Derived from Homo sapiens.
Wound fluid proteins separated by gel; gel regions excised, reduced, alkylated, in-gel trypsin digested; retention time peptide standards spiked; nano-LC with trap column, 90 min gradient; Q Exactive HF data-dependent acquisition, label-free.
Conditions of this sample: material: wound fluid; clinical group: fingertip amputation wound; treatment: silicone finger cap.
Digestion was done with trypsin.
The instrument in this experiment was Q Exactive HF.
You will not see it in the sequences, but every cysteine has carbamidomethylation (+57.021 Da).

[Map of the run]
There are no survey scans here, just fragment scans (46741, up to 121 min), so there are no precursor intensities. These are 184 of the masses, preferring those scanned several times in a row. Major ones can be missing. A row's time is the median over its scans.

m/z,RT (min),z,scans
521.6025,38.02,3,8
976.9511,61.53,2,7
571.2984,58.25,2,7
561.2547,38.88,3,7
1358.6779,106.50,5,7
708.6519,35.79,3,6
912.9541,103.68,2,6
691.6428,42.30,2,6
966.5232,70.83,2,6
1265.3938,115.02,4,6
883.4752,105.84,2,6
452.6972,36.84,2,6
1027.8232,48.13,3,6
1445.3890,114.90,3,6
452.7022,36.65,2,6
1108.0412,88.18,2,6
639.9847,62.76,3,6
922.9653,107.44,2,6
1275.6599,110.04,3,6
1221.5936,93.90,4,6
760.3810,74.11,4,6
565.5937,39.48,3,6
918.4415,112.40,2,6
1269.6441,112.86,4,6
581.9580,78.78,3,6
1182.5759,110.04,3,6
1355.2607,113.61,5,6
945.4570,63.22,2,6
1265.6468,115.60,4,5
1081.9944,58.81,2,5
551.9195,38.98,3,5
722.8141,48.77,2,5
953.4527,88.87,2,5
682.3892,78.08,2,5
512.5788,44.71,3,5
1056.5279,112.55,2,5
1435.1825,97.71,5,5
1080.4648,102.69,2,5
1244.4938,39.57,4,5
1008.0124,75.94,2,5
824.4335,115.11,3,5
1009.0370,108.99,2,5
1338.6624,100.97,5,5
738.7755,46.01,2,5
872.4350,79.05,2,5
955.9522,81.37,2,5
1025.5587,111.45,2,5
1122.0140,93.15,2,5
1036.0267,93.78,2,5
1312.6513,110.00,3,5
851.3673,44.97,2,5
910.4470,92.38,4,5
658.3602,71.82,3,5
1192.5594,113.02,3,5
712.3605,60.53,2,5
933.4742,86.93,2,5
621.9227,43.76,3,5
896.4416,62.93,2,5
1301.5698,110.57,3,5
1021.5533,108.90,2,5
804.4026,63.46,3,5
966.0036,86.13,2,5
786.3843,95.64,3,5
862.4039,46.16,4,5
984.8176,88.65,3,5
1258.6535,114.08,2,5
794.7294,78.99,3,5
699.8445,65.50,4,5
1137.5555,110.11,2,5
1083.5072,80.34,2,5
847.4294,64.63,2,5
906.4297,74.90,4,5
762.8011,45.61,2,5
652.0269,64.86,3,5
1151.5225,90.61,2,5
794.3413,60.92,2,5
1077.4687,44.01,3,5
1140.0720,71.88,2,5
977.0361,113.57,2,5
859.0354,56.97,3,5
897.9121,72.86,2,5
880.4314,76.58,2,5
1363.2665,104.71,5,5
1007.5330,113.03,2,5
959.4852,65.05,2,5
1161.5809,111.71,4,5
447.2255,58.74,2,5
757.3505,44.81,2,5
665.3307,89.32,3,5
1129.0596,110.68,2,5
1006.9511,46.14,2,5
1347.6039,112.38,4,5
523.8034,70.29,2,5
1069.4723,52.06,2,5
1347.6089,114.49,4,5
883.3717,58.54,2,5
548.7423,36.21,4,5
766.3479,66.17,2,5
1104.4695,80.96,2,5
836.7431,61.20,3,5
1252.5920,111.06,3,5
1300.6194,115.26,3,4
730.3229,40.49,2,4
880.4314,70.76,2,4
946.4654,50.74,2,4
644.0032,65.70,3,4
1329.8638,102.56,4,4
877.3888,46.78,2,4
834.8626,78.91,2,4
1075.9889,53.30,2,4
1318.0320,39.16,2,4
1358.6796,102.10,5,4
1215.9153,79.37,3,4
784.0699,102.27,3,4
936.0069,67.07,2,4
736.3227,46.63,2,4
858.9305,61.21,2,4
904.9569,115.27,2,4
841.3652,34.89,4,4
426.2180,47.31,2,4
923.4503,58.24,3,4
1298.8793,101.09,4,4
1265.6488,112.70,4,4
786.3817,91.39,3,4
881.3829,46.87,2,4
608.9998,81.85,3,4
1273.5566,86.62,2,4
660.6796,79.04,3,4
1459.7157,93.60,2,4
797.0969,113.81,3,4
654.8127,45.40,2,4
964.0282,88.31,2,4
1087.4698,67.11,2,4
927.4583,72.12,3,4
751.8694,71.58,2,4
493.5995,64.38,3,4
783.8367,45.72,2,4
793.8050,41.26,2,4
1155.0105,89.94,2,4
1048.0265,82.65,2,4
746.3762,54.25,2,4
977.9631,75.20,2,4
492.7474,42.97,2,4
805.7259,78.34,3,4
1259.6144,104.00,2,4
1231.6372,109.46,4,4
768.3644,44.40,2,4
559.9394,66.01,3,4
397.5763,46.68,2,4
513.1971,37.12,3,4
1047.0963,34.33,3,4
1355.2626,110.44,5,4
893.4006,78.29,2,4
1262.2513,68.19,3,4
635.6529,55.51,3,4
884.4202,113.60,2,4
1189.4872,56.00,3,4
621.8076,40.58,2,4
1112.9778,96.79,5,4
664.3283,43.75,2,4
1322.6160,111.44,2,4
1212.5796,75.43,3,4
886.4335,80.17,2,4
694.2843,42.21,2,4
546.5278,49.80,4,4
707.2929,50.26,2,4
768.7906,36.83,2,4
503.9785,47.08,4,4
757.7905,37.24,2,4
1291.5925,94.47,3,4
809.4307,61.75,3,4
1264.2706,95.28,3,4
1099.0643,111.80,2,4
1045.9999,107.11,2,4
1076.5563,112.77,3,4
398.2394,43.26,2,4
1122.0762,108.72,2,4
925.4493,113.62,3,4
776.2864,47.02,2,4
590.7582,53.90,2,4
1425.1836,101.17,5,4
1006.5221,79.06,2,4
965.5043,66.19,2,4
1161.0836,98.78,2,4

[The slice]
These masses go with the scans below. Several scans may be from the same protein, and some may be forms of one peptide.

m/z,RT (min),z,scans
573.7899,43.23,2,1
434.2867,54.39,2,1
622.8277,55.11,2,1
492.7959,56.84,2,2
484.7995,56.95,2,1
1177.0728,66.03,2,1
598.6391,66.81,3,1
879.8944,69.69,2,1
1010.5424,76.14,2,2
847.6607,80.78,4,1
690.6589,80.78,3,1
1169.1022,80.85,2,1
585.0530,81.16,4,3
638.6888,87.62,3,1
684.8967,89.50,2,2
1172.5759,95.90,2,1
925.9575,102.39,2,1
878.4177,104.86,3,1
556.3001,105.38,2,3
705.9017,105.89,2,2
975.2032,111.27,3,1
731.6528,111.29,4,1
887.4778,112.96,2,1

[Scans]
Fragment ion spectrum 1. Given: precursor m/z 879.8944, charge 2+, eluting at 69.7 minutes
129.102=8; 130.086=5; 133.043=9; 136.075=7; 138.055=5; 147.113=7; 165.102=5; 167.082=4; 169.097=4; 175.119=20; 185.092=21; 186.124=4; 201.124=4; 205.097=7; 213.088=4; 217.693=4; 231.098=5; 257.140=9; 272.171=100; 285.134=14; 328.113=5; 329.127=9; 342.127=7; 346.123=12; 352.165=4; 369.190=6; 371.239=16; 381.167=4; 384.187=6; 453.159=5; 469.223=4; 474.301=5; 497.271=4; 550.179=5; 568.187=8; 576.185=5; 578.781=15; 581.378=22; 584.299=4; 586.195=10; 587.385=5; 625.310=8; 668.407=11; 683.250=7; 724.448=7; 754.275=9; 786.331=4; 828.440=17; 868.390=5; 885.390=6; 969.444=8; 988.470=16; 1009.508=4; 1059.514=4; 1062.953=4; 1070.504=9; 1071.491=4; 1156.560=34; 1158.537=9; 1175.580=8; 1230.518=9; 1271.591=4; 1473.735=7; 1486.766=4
Peak labels: {"y1 +R": 175.119, "y2 +P": 272.171, "y3 +V": 371.239, "y5 +PI": 581.378, "y6 +S": 668.407, "y7 +C": 828.440, "y8 +C": 988.470, "y9 +A": 1059.514, "y10 +P": 1156.560, "y10 2+": 578.781, "y11 +D": 1271.591, "b3-NH3": 342.127, "b5-NH3": 586.195, "b6-NH3": 683.250, "internal SP-H2O": 167.082, "internal PA": 169.097, "internal SP": 185.092, "internal DP": 213.088, "internal ET": 231.098, "internal TED-H2O": 328.113, "internal PAC": 329.127, "internal TED": 346.123, "C(cam) immonium": 133.043}
Putative peptide: QETEDPACCSPIVPR
Estimated confidence: high
Close rivals: nothing close
Protein: Peptidoglycan recognition protein 1 (PGLYRP1, O75594)

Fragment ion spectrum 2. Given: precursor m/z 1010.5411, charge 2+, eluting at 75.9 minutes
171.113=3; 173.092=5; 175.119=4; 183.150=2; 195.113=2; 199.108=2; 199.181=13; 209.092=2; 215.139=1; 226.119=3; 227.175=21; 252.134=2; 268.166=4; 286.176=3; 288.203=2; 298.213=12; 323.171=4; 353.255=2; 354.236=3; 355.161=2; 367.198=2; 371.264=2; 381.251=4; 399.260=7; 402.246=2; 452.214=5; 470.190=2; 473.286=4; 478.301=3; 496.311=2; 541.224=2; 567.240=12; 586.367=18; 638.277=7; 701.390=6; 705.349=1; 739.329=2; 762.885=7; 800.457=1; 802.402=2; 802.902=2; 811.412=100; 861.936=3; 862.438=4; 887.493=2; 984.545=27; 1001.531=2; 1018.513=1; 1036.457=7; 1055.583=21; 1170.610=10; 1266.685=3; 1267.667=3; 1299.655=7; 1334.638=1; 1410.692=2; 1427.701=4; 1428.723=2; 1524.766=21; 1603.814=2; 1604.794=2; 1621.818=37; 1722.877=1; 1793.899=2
Peak labels: {"y1 +R": 175.119, "y2 +I": 288.203, "y3 +N": 402.246, "y4 +A": 473.286, "y5 +I": 586.367, "y6 +D": 701.390, "y7 +V": 800.457, "y8 +S": 887.493, "y9 +P": 984.545, "y10 +A": 1055.583, "y11 +D": 1170.610, "y12 +E": 1299.655, "y13 +Q": 1427.701, "y14 +P": 1524.766, "y14 2+": 762.885, "y15 +P": 1621.818, "y15 2+": 811.412, "y16 +T": 1722.877, "y16 2+": 861.936, "y17 +A": 1793.899, "b2 +IL": 227.175, "b3 +A": 298.213, "b4 +T": 399.260, "b5 +P": 496.311, "y13-NH3": 1410.692, "y13-H2O 2+": 705.349, "y15-H2O": 1603.814, "y15-NH3": 1604.794, "y15-H2O 2+": 802.402, "y15-NH3 2+": 802.902, "b4-H2O": 381.251, "b5-H2O": 478.301, "b10-H2O": 1018.513, "a2": 199.181, "a4": 371.264, "precursor-H2O 2+": 1001.531, "internal TP-CO": 171.113, "internal AT": 173.092, "internal PP": 195.113, "internal TP": 199.108, "internal PQ": 226.119, "internal LAT-H2O": 268.166, "internal LAT": 286.176, "internal PPQ": 323.171, "internal PQE": 355.161, "internal ATPP": 367.198, "internal PPQE": 452.214, "internal PQED": 470.190, "internal PQEDA": 541.224, "internal PPQED": 567.240, "internal PPQEDA": 638.277, "y16 2+ isotope": 862.438}
Putative peptide: ILATPPQEDAPSVDIANIR
Estimated confidence: high
Close rivals: nothing close
Protein: Transketolase (TKT, P29401)

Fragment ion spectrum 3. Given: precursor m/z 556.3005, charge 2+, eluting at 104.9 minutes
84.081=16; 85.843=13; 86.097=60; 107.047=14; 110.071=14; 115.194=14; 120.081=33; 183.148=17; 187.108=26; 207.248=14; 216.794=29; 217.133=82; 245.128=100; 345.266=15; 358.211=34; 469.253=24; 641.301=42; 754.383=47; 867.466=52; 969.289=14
Peak labels: {"y8": 867.466, "b2 +IM": 245.128, "b3 +I": 358.211, "b7": 754.383, "a2": 217.133, "K-NH3 immonium": 84.081, "L/I immonium": 86.097, "H immonium": 110.071}
Putative peptide: IMITASHNPK
Estimated confidence: low
Close rivals: nothing close
Protein: Phosphopentomutase (PGM2, Q96G03), if the peptide is right

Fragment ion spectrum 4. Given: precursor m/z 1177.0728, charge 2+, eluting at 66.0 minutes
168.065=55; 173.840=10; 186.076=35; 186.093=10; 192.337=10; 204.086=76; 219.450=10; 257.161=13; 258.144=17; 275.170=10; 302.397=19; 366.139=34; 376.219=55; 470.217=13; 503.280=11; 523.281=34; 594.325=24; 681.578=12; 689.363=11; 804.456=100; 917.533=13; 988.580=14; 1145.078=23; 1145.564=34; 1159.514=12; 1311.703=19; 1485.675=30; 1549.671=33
Peak labels: {"y2 +QK": 275.170, "y3 +T": 376.219, "y4 +F": 523.281, "y5 +A": 594.325, "y7 +PL": 804.456, "y8 +L": 917.533, "y9 +A": 988.580, "y12 +GHE": 1311.703, "b14": 1549.671, "y2-H2O": 257.161, "y2-NH3": 258.144, "b14-CH4SO": 1485.675}
Putative peptide: KGDTFSCM[+15.9949]VGHEALPLAFTQK
Estimated confidence: fairly high
Close rivals: nothing close
Protein: Immunoglobulin heavy constant alpha 1 (IGHA1, P01876)

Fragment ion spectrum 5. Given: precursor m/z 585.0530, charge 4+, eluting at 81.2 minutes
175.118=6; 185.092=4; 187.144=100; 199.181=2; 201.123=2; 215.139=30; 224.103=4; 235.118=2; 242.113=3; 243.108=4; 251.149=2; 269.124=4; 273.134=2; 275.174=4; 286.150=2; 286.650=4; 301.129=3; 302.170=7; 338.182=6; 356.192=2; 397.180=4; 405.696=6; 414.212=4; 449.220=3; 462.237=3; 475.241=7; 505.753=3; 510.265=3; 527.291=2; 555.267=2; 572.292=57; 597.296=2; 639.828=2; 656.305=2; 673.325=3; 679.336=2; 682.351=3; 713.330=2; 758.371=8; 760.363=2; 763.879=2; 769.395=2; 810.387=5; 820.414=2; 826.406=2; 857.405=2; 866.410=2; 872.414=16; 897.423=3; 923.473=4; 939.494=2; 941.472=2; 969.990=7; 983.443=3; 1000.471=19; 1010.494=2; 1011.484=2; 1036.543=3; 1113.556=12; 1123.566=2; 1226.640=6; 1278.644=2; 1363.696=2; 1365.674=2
Peak labels: {"y1 +R": 175.118, "y2 +Y": 338.182, "y3 +H": 475.241, "y4 +P": 572.292, "y4 2+": 286.650, "y5 +W": 758.371, "y6 +N": 872.414, "y7 +Q": 1000.471, "y8 +I": 1113.556, "y9 +L": 1226.640, "y10 +H": 1363.696, "y10 2+": 682.351, "y11 2+ +Y": 763.879, "y14 2+ +NQL": 941.472, "y15 2+ +G": 969.990, "b2 +TL": 215.139, "b3 +S": 302.170, "y4-NH3": 555.267, "y7-NH3": 983.443, "b16-NH3 2+": 923.473, "a2": 187.144, "internal SP": 185.092, "internal LS": 201.123, "internal SPG-H2O": 224.103, "internal PH": 235.118, "internal SPG": 242.113, "internal NQ": 243.108, "internal HL": 251.149, "internal PGN": 269.124, "internal YH-CO": 273.134, "internal YH": 301.129, "internal NQL": 356.192, "internal PGNQ": 397.180, "internal LYH": 414.212, "internal PGNQL": 510.265, "internal PGNQLY": 673.325}
Putative peptide: TLSPGNQLYHLIQNWPHYR
Estimated confidence: high
Close rivals: nothing close
Protein: Peptidoglycan recognition protein 1 (PGLYRP1, O75594)

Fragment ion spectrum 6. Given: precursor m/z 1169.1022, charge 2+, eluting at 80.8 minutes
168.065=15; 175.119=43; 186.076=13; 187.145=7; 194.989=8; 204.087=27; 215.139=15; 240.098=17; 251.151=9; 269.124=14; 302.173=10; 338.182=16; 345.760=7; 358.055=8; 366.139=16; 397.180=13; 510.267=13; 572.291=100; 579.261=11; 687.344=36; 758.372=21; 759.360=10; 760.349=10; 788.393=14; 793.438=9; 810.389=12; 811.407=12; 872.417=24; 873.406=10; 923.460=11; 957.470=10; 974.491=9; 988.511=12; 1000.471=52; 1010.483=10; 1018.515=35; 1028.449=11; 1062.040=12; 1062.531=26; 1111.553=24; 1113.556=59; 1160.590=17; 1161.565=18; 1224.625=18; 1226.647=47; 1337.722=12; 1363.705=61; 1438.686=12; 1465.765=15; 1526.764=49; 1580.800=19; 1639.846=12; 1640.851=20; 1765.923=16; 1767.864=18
The same neutral mass as scan 5, at another charge and at about the same time. The peaks in common include scan 5's y2, y4, y5, y6, y7, y8, y9 and y10.
Peak labels: {"y1 +R": 175.119, "y2 +Y": 338.182, "y4 +PH": 572.291, "y5 +W": 758.372, "y6 +N": 872.417, "y7 +Q": 1000.471, "y8 +I": 1113.556, "y9 +L": 1226.647, "y10 +H": 1363.705, "y11 +Y": 1526.764, "y12 +L": 1639.846, "y16 2+": 1018.515, "y17 2+ +S": 1062.040, "b2 +TL": 215.139, "b3 +S": 302.173, "b9": 974.491, "b10 +H": 1111.553, "b11 +L": 1224.625, "b12 +I": 1337.722, "b13 +Q": 1465.765, "b15 +NW": 1765.923, "b9-NH3": 957.470, "b16-NH3 2+": 923.460, "a2": 187.145, "precursor-NH3 2+": 1160.590, "internal HL": 251.151, "internal PGN": 269.124, "internal PGNQ": 397.180, "internal PGNQL": 510.267, "y12 isotope": 1640.851}
Putative peptide: TLSPGNQLYHLIQNWPHYR
Estimated confidence: high
Close rivals: nothing close
Protein: Peptidoglycan recognition protein 1 (PGLYRP1, O75594)

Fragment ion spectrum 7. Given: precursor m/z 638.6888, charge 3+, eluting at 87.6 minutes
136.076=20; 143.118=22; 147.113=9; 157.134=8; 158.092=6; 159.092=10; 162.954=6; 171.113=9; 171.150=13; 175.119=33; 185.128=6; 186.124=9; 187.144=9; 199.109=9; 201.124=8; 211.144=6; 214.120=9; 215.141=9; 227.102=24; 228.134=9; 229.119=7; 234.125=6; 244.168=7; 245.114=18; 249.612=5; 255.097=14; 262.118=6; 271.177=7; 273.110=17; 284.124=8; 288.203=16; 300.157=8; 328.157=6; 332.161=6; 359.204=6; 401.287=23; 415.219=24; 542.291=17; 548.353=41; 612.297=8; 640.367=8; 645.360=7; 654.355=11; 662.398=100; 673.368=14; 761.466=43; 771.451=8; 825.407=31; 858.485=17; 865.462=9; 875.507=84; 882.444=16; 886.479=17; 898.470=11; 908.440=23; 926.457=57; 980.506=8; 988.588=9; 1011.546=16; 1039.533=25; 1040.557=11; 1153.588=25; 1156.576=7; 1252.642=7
Peak labels: no assignments
Putative peptide: not identified

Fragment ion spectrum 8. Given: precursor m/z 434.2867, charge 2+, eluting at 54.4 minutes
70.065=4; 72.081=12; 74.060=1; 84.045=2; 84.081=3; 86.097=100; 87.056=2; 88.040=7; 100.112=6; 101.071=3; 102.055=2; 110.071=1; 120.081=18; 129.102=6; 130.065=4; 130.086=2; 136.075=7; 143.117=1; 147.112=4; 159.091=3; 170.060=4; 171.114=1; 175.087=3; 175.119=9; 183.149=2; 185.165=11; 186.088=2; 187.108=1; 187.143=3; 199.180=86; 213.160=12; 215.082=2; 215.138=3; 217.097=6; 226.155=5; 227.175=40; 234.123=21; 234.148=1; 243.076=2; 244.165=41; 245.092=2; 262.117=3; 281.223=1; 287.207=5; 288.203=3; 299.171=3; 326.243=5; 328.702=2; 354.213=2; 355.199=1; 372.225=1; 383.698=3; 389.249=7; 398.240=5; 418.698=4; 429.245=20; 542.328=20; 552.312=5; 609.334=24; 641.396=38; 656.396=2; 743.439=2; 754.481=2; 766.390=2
Peak labels: {"y1 +K": 147.112, "y3 +KD[-18.0106]": 372.225, "y4 +G": 429.245, "y5 +L": 542.328, "y7 +VL": 754.481, "b2 +LV": 213.160, "b3 +L": 326.243, "y1-H2O": 129.102, "y1-NH3": 130.086, "y3-H2O": 354.213, "y3-NH3": 355.199, "a2": 185.165, "V immonium": 72.081, "K-NH3 immonium": 84.081, "L/I immonium": 86.097}
Putative peptide: LVLLGKD[-18.0106]K
Estimated confidence: medium
Close rivals: nothing close
Protein: Leucine-rich repeat-containing protein 7 (LRRC7, Q96NW7), if the peptide is right

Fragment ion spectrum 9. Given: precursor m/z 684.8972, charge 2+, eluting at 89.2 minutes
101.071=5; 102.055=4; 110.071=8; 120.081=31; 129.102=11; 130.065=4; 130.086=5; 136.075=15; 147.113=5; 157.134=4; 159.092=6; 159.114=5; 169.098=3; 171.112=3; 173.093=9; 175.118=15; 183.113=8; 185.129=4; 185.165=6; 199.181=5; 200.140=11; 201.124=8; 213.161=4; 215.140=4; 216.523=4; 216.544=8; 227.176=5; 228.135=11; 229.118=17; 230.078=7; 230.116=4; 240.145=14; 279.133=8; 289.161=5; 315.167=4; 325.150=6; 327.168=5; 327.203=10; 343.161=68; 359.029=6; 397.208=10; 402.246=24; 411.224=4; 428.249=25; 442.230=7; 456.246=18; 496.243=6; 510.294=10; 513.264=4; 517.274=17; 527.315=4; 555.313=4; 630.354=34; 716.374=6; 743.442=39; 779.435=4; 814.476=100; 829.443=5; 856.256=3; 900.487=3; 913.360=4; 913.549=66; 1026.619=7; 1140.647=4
Peak labels: {"y1 +R": 175.118, "y2 +N": 289.161, "y3 +I": 402.246, "y4 +D": 517.274, "y5 +L": 630.354, "y6 +I": 743.442, "y7 +A": 814.476, "y8 +V": 913.549, "y9 +L": 1026.619, "b2 +LD": 229.118, "b3 +N": 343.161, "b4 +L": 456.246, "b5 +V": 555.313, "b3-H2O": 325.150, "a2": 201.124, "a3": 315.167, "a4": 428.249, "a5": 527.315, "internal AI-CO": 157.134, "internal VA": 171.112, "internal AI": 185.129, "internal LV-CO": 185.165, "internal IL-CO": 199.181, "internal NL-CO": 200.140, "internal LV": 213.161, "internal IL": 227.176, "internal NL": 228.135, "internal DN": 230.078, "internal NLV": 327.203, "internal DNLV": 442.230}
Putative peptide: LDNLVAILDINR
Estimated confidence: high
Close rivals: nothing close
Protein: Transketolase (TKT, P29401)

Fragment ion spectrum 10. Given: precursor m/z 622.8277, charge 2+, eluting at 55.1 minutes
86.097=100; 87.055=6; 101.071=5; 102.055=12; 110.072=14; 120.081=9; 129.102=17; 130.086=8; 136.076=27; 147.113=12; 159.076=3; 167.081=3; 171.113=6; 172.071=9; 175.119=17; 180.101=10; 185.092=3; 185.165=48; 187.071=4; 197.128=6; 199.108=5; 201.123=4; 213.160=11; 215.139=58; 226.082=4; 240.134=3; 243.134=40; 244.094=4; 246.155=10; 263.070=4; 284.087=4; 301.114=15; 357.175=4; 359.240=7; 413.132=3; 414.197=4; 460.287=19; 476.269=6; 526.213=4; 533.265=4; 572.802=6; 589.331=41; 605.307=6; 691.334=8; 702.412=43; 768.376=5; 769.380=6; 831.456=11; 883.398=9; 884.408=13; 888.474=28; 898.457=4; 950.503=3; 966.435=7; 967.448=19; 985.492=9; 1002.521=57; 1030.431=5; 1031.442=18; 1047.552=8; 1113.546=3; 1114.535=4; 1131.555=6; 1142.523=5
Peak labels: {"y1 +R": 175.119, "y2 +A": 246.155, "y3 +I": 359.240, "y4 +T": 460.287, "y5 +E": 589.331, "y6 +I": 702.412, "y7 +E": 831.456, "y8 +G": 888.474, "y9 +N": 1002.521, "y10 +E": 1131.555, "b2 +LE": 243.134, "b3 +N": 357.175, "b4 +G": 414.197, "y9-NH3": 985.492, "y10-H2O": 1113.546, "y10-NH3": 1114.535, "b5-NH3": 526.213, "a2": 215.139, "internal GE-CO": 159.076, "internal NG": 172.071, "internal GE": 187.071, "internal EN-H2O": 226.082, "internal EN": 244.094, "internal ENG": 301.114, "L/I immonium": 86.097, "N immonium": 87.055, "E immonium": 102.055}
Putative peptide: LENGEIETIAR
Estimated confidence: high
Close rivals: nothing close
Protein: Adipocyte plasma membrane-associated protein (APMAP, Q9HDC9)
Looks chimeric with: VIM[+15.9949]DYESLEK/2 at m/z 621.80, with y1 147.113, b2 213.160, y4 476.269, y6 768.376, y7 883.398, b8 967.448, y8 1030.431

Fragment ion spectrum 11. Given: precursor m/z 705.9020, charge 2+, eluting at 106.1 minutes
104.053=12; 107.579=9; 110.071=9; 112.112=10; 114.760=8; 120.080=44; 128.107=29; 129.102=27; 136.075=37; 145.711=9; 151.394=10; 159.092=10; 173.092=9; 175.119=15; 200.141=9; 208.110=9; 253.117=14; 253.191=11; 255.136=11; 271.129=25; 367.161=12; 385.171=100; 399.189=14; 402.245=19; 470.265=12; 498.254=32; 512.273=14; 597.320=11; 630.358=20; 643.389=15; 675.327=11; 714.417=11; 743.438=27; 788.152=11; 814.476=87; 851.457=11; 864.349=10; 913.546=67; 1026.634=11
Relative to scan 9, the neutral mass is about 42.01 Da heavier. The peaks in common include scan 9's y1, y3, y5, y6, y7, y8 and y9. Shifted by that mass: that scan's b2 to 271.129, b3 to 385.171, b4 to 498.254, b5 to 597.320.
Peak labels: {"y1 +R": 175.119, "y3 +IN": 402.245, "y5 +LD": 630.358, "y6 +I": 743.438, "y7 +A": 814.476, "y8 +V": 913.546, "y9 +L": 1026.634, "b2 +[+42.0106]-LD": 271.129, "b3 +N": 385.171, "b4 +L": 498.254, "b5 +V": 597.320, "b2-H2O": 253.117, "b3-H2O": 367.161, "a1": 128.107}
Putative peptide: [+42.0106]-LDNLVAILDINR
Estimated confidence: fairly high
Close rivals: nothing close
Protein: Transketolase (TKT, P29401)

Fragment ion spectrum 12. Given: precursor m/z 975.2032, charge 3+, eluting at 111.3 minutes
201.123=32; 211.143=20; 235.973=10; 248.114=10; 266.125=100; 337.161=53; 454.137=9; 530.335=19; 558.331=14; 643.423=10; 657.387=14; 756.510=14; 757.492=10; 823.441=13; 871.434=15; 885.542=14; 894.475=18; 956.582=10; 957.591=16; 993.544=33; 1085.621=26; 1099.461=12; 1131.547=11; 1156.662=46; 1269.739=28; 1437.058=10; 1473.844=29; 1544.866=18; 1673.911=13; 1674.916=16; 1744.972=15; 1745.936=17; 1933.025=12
Peak labels: {"y4": 530.335, "y5 +L": 643.423, "y6 +L": 756.510, "y7 +E": 885.542, "y8 +A": 956.582, "y9 +E": 1085.621, "y10 +A": 1156.662, "y11 +L": 1269.739, "y13 +GF": 1473.844, "y14 +A": 1544.866, "y15 +E": 1673.911, "y16 +A": 1744.972, "b3 +GHA": 266.125, "b4 +A": 337.161, "b8": 823.441, "b9 +A": 894.475, "b10 +V": 993.544, "b3-H2O": 248.114, "internal PI": 211.143, "y15 isotope": 1674.916}
Putative peptide: GHAAPILYAVWAEAGFLAEAELLNLRK
Estimated confidence: high
Close rivals: nothing close
Protein: Transketolase (TKT, P29401)

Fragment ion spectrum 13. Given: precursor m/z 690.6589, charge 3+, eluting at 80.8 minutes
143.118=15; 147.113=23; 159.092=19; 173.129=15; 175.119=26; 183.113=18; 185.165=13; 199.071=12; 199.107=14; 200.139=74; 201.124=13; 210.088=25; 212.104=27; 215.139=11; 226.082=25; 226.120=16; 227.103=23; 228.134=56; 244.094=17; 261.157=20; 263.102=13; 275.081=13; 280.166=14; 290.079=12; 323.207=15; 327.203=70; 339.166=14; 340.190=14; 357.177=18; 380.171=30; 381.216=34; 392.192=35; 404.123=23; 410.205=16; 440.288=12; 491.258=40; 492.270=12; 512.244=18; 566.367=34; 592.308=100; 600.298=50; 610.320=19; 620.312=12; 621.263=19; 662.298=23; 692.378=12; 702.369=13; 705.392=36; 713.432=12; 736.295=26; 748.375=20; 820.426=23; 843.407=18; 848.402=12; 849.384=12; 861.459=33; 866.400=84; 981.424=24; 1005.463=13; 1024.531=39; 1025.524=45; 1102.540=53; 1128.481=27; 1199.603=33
Peak labels: {"y4": 512.244, "y7 +PQE": 866.400, "y8 +D": 981.424, "y9 +F": 1128.481, "b2 +NL": 228.134, "b3 +V": 327.203, "b4 +I": 440.288, "b7 +NCE": 843.407, "b14 2+": 848.402, "y3-H2O": 357.177, "y7-NH3": 849.384, "a2": 200.139, "internal NCE": 404.123, "internal PQEHE": 621.263}
Putative peptide: NLVINCEVFDPQEHENI
Estimated confidence: high
Close rivals: nothing close
Protein: Histidine-rich glycoprotein (HRG, P04196)

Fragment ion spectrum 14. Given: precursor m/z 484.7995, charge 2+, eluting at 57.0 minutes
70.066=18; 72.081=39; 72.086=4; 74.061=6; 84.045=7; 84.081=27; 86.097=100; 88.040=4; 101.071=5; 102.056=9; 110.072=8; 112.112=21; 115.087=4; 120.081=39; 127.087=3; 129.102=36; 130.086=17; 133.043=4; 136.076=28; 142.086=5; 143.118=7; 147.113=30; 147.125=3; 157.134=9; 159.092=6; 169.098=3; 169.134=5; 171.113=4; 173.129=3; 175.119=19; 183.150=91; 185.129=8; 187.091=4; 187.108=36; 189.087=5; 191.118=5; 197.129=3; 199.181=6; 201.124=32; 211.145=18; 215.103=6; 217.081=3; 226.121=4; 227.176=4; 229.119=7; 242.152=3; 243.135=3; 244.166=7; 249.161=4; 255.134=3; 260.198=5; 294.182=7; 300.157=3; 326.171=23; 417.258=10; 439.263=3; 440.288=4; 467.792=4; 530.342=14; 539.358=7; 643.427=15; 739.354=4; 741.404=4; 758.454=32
Peak labels: {"y1 +R": 175.119, "y3 +NK": 417.258, "y4 +I": 530.342, "y5 +L": 643.427, "y6 +D": 758.454, "b2 +[+26.0157]-AL": 211.145, "b3 +D": 326.171, "a1": 70.066, "a2": 183.150, "K-NH3 immonium": 84.081, "L/I immonium": 86.097, "D immonium": 88.040}
Putative peptide: [+26.0157]-ALDLINKR
Estimated confidence: medium
Close rivals: nothing close
Protein: Histidine-rich glycoprotein (HRG, P04196), if the peptide is right

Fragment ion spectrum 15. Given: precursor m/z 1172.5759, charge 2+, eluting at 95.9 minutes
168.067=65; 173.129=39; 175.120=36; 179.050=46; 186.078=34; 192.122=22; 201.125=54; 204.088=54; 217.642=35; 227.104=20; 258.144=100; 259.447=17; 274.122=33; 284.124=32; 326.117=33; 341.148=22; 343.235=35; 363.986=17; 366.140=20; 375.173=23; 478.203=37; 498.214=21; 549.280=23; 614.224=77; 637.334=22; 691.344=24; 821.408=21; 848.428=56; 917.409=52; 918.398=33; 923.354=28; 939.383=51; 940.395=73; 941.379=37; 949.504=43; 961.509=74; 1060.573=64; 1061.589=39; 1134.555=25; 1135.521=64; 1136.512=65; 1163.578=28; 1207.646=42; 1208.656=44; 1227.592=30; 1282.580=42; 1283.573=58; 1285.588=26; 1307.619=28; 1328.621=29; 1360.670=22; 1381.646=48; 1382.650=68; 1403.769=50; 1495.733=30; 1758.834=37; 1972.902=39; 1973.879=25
Peak labels: {"y7": 848.428, "y8 +L": 961.509, "y9 +V": 1060.573, "y10 +F": 1207.646, "b12": 1282.580, "b13 +V": 1381.646, "y20-NH3 2+": 1134.555, "y10 isotope": 1208.656, "b12 isotope": 1283.573, "b13 isotope": 1382.650}
Putative peptide: GKSDEAPPEHSFVLKEPEMSK isolated at M+2
Estimated confidence: low
Close rivals: nothing close
Protein: Protein phosphatase Slingshot homolog 2 (SSH2, Q76I76), if the peptide is right

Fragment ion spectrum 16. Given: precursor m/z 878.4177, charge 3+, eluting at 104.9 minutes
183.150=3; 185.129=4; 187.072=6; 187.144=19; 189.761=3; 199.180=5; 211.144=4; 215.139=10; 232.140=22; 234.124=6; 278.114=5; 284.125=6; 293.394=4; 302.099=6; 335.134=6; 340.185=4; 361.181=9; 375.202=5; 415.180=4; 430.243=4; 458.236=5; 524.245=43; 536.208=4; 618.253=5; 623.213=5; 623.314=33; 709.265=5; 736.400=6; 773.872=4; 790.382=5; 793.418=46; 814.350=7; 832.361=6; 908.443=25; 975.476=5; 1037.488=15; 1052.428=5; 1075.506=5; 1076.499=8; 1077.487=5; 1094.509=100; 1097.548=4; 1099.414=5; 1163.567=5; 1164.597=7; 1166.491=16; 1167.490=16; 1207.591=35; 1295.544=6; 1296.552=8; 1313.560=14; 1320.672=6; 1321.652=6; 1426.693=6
Peak labels: {"y2 +GR": 232.140, "y3 +E": 361.181, "y4 +Y": 524.245, "y5 +V": 623.314, "y6 +L": 736.400, "y7 +G": 793.418, "y8 +D": 908.443, "y9 +E": 1037.488, "y10 +G": 1094.509, "y11 +I": 1207.591, "y12 +L": 1320.672, "b2 +TL": 215.139, "b4 +GW": 458.236, "b7 +CDV": 832.361, "b10 +GYN": 1166.491, "b11 +F": 1313.560, "y10-H2O": 1076.499, "y10-NH3": 1077.487, "b7-H2O": 814.350, "b11-H2O": 1295.544, "a2": 187.144, "a4": 430.243, "internal GE": 187.072, "internal YN": 278.114, "internal GED": 302.099, "internal GYN": 335.134, "internal NFL": 375.202, "internal IGED": 415.180, "b10 isotope": 1167.490, "b11-H2O isotope": 1296.552}
Putative peptide: TLGWCDVGYNFLIGEDGLVYEGR
Estimated confidence: high
Close rivals: nothing close
Protein: Peptidoglycan recognition protein 1 (PGLYRP1, O75594)

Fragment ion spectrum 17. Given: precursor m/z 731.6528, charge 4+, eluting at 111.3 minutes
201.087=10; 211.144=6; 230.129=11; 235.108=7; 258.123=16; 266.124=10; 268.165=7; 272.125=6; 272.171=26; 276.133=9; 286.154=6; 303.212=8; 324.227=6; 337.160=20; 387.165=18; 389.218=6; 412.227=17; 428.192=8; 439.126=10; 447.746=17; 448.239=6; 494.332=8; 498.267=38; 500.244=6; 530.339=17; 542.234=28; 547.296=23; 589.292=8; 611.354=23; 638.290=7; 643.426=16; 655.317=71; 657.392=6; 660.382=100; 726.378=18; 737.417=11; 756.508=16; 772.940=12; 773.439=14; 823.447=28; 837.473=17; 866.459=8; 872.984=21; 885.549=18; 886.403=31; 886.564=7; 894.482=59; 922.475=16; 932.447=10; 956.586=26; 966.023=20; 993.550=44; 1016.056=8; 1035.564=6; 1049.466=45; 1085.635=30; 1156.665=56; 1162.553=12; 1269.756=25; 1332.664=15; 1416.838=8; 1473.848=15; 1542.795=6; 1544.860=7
Same neutral mass as scan 12, at another charge and at about the same time. Recurring here: scan 12's y6, y7, y8, y9, y10, y11, y13 and y14.
Peak labels: {"y2 +RK": 303.212, "y4 +NL": 530.339, "y5 +L": 643.426, "y6 +L": 756.508, "y7 +E": 885.549, "y8 +A": 956.586, "y9 +E": 1085.635, "y10 +A": 1156.665, "y11 +L": 1269.756, "y12 +F": 1416.838, "y13 +G": 1473.848, "y13 2+": 737.417, "y14 +A": 1544.860, "y14 2+": 772.940, "y15 2+ +E": 837.473, "y16 2+ +A": 872.984, "y17 2+ +W": 966.023, "b3 +GHA": 266.124, "b4 +A": 337.160, "b6 +PI": 547.296, "b7 +L": 660.382, "b8 +Y": 823.447, "b8 2+": 412.227, "b9 +A": 894.482, "b9 2+": 447.746, "b10 +V": 993.550, "internal AE": 201.087, "internal PI": 211.144, "internal WA-CO": 230.129, "internal YA": 235.108, "internal WA": 258.123, "internal AEA": 272.125, "internal AGF": 276.133, "internal VW": 286.154, "internal PIL": 324.227, "internal WAE": 387.165, "internal AGFL": 389.218, "internal PILYAV": 657.392, "y14 2+ isotope": 773.439}
Putative peptide: GHAAPILYAVWAEAGFLAEAELLNLRK
Estimated confidence: high
Close rivals: nothing close
Protein: Transketolase (TKT, P29401)

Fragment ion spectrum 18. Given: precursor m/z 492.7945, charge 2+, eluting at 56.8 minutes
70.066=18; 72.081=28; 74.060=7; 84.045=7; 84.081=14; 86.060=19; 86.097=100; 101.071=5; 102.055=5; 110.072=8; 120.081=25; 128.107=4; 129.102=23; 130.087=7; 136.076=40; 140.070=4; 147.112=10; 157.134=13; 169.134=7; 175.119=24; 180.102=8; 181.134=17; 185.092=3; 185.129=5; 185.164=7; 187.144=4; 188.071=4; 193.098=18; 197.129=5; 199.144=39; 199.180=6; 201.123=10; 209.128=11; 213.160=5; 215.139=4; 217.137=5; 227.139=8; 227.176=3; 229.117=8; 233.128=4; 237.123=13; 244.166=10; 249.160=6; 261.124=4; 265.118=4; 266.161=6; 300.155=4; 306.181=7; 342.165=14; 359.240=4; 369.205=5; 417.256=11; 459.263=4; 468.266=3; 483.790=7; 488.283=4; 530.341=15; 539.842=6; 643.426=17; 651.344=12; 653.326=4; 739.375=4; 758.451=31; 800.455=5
Peak labels: {"y1 +R": 175.119, "y3 +NK": 417.256, "y4 +I": 530.341, "y5 +L": 643.426, "y6 +D": 758.451, "b2 +[+42.0106]-AL": 227.139, "b3 +D": 342.165, "b2-H2O": 209.128, "a1": 86.060, "a2": 199.144, "precursor-H2O 2+": 483.790, "K-NH3 immonium": 84.081, "L/I immonium": 86.097}
Putative peptide: [+42.0106]-ALDLINKR
Estimated confidence: fairly high
Close rivals: nothing close
Protein: Histidine-rich glycoprotein (HRG, P04196)

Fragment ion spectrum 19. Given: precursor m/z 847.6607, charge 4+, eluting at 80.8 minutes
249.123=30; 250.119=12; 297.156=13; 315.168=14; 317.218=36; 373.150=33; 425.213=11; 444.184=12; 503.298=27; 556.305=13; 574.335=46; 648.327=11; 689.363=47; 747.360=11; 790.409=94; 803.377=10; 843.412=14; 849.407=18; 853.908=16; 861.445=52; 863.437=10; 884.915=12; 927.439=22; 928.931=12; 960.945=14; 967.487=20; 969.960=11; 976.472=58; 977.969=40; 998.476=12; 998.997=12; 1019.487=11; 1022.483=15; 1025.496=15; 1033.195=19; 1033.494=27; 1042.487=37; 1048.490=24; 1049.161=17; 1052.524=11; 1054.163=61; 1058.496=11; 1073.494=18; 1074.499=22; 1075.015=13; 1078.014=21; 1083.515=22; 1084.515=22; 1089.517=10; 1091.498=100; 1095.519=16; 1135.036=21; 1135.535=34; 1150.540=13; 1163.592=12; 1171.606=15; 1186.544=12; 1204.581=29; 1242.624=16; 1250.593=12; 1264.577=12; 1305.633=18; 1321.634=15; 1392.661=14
Peak labels: {"y3 +GIK": 317.218, "y4 +W": 503.298, "y5 +A": 574.335, "y6 +D": 689.363, "y7 +T": 790.409, "y8 +A": 861.445, "y9 +D": 976.472, "y10 +D": 1091.498, "y11 +L": 1204.581, "y12 +T": 1305.633, "y13 +S": 1392.661, "y28 3+": 1054.163, "b3 +NLS": 315.168, "b5 +QI": 556.305, "b17 2+": 998.476, "y10-H2O": 1073.494, "b3-H2O": 297.156, "b4-H2O": 425.213, "b19-H2O 2+": 1083.515, "internal DAW": 373.150, "y10-H2O isotope": 1074.499}
Putative peptide: NLSQILSDREEIAHNM[+15.9949]QSTLDDATDAWGIK
Estimated confidence: fairly high
Close rivals: nothing close
Protein: Stomatin (STOM, P27105)

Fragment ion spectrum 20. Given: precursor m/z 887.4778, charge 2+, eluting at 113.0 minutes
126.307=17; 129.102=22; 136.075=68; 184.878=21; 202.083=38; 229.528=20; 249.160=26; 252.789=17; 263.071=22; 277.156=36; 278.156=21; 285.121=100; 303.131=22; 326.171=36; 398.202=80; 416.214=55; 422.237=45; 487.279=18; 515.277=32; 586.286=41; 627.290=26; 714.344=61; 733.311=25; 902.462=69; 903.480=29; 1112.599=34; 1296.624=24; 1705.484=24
Peak labels: {"y8": 902.462, "y10 +PL": 1112.599, "b2 +NS": 202.083, "b3 +T": 303.131, "b4 +I": 416.214, "b5 +V": 515.277, "b3-H2O": 285.121, "b4-H2O": 398.202, "internal DM[+15.9949]": 263.071, "internal PID": 326.171, "internal PIDM[+15.9949]L": 586.286, "internal PIDM[+15.9949]LQ": 714.344}
Putative peptide: NSTIVFPLPIDM[+15.9949]LQGI
Estimated confidence: fairly high
Close rivals: nothing close
Protein: Stomatin (STOM, P27105)

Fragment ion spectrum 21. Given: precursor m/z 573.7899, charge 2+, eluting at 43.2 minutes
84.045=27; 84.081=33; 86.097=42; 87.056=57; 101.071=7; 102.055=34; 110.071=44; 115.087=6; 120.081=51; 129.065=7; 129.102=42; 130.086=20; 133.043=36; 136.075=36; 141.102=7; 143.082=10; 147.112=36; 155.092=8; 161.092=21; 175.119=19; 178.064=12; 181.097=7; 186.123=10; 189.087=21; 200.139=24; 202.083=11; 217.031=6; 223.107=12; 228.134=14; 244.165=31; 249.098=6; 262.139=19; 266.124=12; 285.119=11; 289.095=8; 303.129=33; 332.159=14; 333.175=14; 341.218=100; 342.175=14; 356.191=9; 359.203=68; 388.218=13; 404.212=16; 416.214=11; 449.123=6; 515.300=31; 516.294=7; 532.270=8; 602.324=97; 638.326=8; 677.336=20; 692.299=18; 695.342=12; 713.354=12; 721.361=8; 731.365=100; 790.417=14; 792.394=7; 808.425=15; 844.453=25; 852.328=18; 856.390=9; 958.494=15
Peak labels: {"y1 +R": 175.119, "y3 +PS": 359.203, "y5 +GV": 515.300, "y6 +S": 602.324, "y7 +E": 731.365, "y8 +L": 844.453, "b2 +[+43.0058]-AS": 202.083, "b3 +T": 303.129, "b4 +L": 416.214, "y3-NH3": 342.175, "y7-H2O": 713.354, "b3-H2O": 285.119, "a1": 87.056, "a4": 388.218, "E-H2O immonium": 84.045, "L/I immonium": 86.097, "E immonium": 102.055}
Putative peptide: [+43.0058]-ASTLESGVPSR
Estimated confidence: fairly high
Close rivals: nothing close

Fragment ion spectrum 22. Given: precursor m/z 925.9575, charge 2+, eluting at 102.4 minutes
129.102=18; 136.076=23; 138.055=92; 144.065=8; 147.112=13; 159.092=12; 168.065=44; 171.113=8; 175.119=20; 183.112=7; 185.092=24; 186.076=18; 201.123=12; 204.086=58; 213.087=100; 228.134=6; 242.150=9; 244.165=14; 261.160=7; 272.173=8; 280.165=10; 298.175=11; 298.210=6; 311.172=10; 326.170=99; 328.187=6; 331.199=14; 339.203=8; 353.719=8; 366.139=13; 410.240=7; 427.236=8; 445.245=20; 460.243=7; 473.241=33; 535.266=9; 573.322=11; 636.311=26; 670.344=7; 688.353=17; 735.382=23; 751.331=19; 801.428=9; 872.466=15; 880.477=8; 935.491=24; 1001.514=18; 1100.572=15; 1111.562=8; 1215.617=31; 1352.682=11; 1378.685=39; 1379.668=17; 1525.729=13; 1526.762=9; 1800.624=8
Peak labels: {"y1 +K": 147.112, "y2 +P": 244.165, "y3 +S": 331.199, "y4 +E": 460.243, "y5 +L": 573.322, "y6 +D": 688.353, "y7 +L": 801.428, "y8 +A": 872.466, "y9 +E": 1001.514, "y10 +V": 1100.572, "y11 +D": 1215.617, "y12 +Y": 1378.685, "y13 +F": 1525.729, "b2 +[+26.0157]-AD": 213.087, "b3 +L": 326.170, "b4 +F": 473.241, "b5 +Y": 636.311, "b6 +D": 751.331, "y1-H2O": 129.102, "y6-H2O": 670.344, "a2": 185.092, "a3": 298.175, "a4": 445.245, "internal LF": 261.160, "Y immonium": 136.076}
Putative peptide: [+26.0157]-ADLFYDVEALDLESPK
Estimated confidence: fairly high
Close rivals: nothing close
Protein: Histidine-rich glycoprotein (HRG, P04196)

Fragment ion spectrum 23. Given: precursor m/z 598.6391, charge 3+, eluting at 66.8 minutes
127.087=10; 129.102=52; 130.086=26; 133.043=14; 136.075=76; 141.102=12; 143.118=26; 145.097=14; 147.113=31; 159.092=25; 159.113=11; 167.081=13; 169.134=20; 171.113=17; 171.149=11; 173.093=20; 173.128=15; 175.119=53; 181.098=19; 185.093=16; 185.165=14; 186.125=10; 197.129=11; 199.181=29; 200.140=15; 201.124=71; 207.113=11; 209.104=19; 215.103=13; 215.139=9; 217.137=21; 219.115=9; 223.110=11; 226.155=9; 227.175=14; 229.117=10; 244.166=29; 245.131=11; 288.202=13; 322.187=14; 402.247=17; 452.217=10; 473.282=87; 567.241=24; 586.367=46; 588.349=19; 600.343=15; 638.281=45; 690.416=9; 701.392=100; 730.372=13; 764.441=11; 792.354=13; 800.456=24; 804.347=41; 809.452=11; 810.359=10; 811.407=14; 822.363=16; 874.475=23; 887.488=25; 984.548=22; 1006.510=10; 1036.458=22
Relative to scan 2, the neutral mass is about 226.17 Da lighter. Recurring here: that scan's y3, y4, y5, y6, y7, y8, y9 and y15 2+. Moved by the same mass: that scan's b4 to 173.093 (b2 here).
Peak labels: {"y1 +R": 175.119, "y2 +I": 288.202, "y3 +N": 402.247, "y4 +A": 473.282, "y5 +I": 586.367, "y6 +D": 701.392, "y7 +V": 800.456, "y8 +S": 887.488, "y9 +P": 984.548, "y15 2+": 811.407, "b2 +AT": 173.093, "b8": 810.359, "b8-H2O": 792.354, "a2": 145.097, "internal PPQED": 567.241, "internal PPQEDA": 638.281}
Putative peptide: ATPPQEDAPSVDIANIR
Estimated confidence: high
Close rivals: nothing close
Protein: Transketolase (TKT, P29401)

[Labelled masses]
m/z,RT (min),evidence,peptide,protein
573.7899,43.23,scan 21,[+43.0058]-ASTLESGVPSR,-
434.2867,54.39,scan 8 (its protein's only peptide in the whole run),LVLLGKD[-18.0106]K (uncertain),"LRRC7, if the peptide is right (rests on one peptide)"
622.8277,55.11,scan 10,LENGEIETIAR,APMAP
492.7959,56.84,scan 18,[+42.0106]-ALDLINKR,HRG
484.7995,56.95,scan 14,[+26.0157]-ALDLINKR (uncertain),"HRG, if the peptide is right"
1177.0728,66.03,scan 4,KGDTFSCM[+15.9949]VGHEALPLAFTQK,IGHA1
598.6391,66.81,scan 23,ATPPQEDAPSVDIANIR,TKT
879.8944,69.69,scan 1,QETEDPACCSPIVPR,PGLYRP1
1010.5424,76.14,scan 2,ILATPPQEDAPSVDIANIR,TKT
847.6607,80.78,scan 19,NLSQILSDREEIAHNM[+15.9949]QSTLDDATDAWGIK,STOM
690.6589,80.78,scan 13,NLVINCEVFDPQEHENI,HRG
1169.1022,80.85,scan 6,TLSPGNQLYHLIQNWPHYR,PGLYRP1
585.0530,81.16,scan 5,TLSPGNQLYHLIQNWPHYR,PGLYRP1
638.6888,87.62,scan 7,unlabelled,-
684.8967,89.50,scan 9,LDNLVAILDINR,TKT
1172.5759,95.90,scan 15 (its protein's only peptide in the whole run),GKSDEAPPEHSFVLKEPEMSK isolated at M+2 (uncertain),"SSH2, if the peptide is right (rests on one peptide)"
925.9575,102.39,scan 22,[+26.0157]-ADLFYDVEALDLESPK,HRG
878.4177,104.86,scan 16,TLGWCDVGYNFLIGEDGLVYEGR,PGLYRP1
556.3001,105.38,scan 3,IMITASHNPK (uncertain),"PGM2, if the peptide is right"
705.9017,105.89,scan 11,[+42.0106]-LDNLVAILDINR,TKT
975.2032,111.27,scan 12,GHAAPILYAVWAEAGFLAEAELLNLRK,TKT
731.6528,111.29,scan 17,GHAAPILYAVWAEAGFLAEAELLNLRK,TKT
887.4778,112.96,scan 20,NSTIVFPLPIDM[+15.9949]LQGI,STOM

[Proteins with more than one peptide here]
- Scans 1, 5, 6 and 16: 3 peptides of Peptidoglycan recognition protein 1 (PGLYRP1, O75594). These scans cover residues 22-36, 87-109 and 176-194 of its 196 residues.
- Scans 2, 9, 11, 12, 17 and 23: 4 peptides of Transketolase (TKT, P29401). These scans cover residues 76-102, 175-186 and 284-302 of its 623 residues.
- Scans 13, 18 and 22: 3 peptides of Histidine-rich glycoprotein (HRG, P04196). These scans cover residues 34-41 and 220-252 of its 525 residues. Scan 14 may belong here too.
- Scans 19 and 20: 2 peptides of Stomatin (STOM, P27105). These scans cover residues 159-188 and 264-279 of its 288 residues.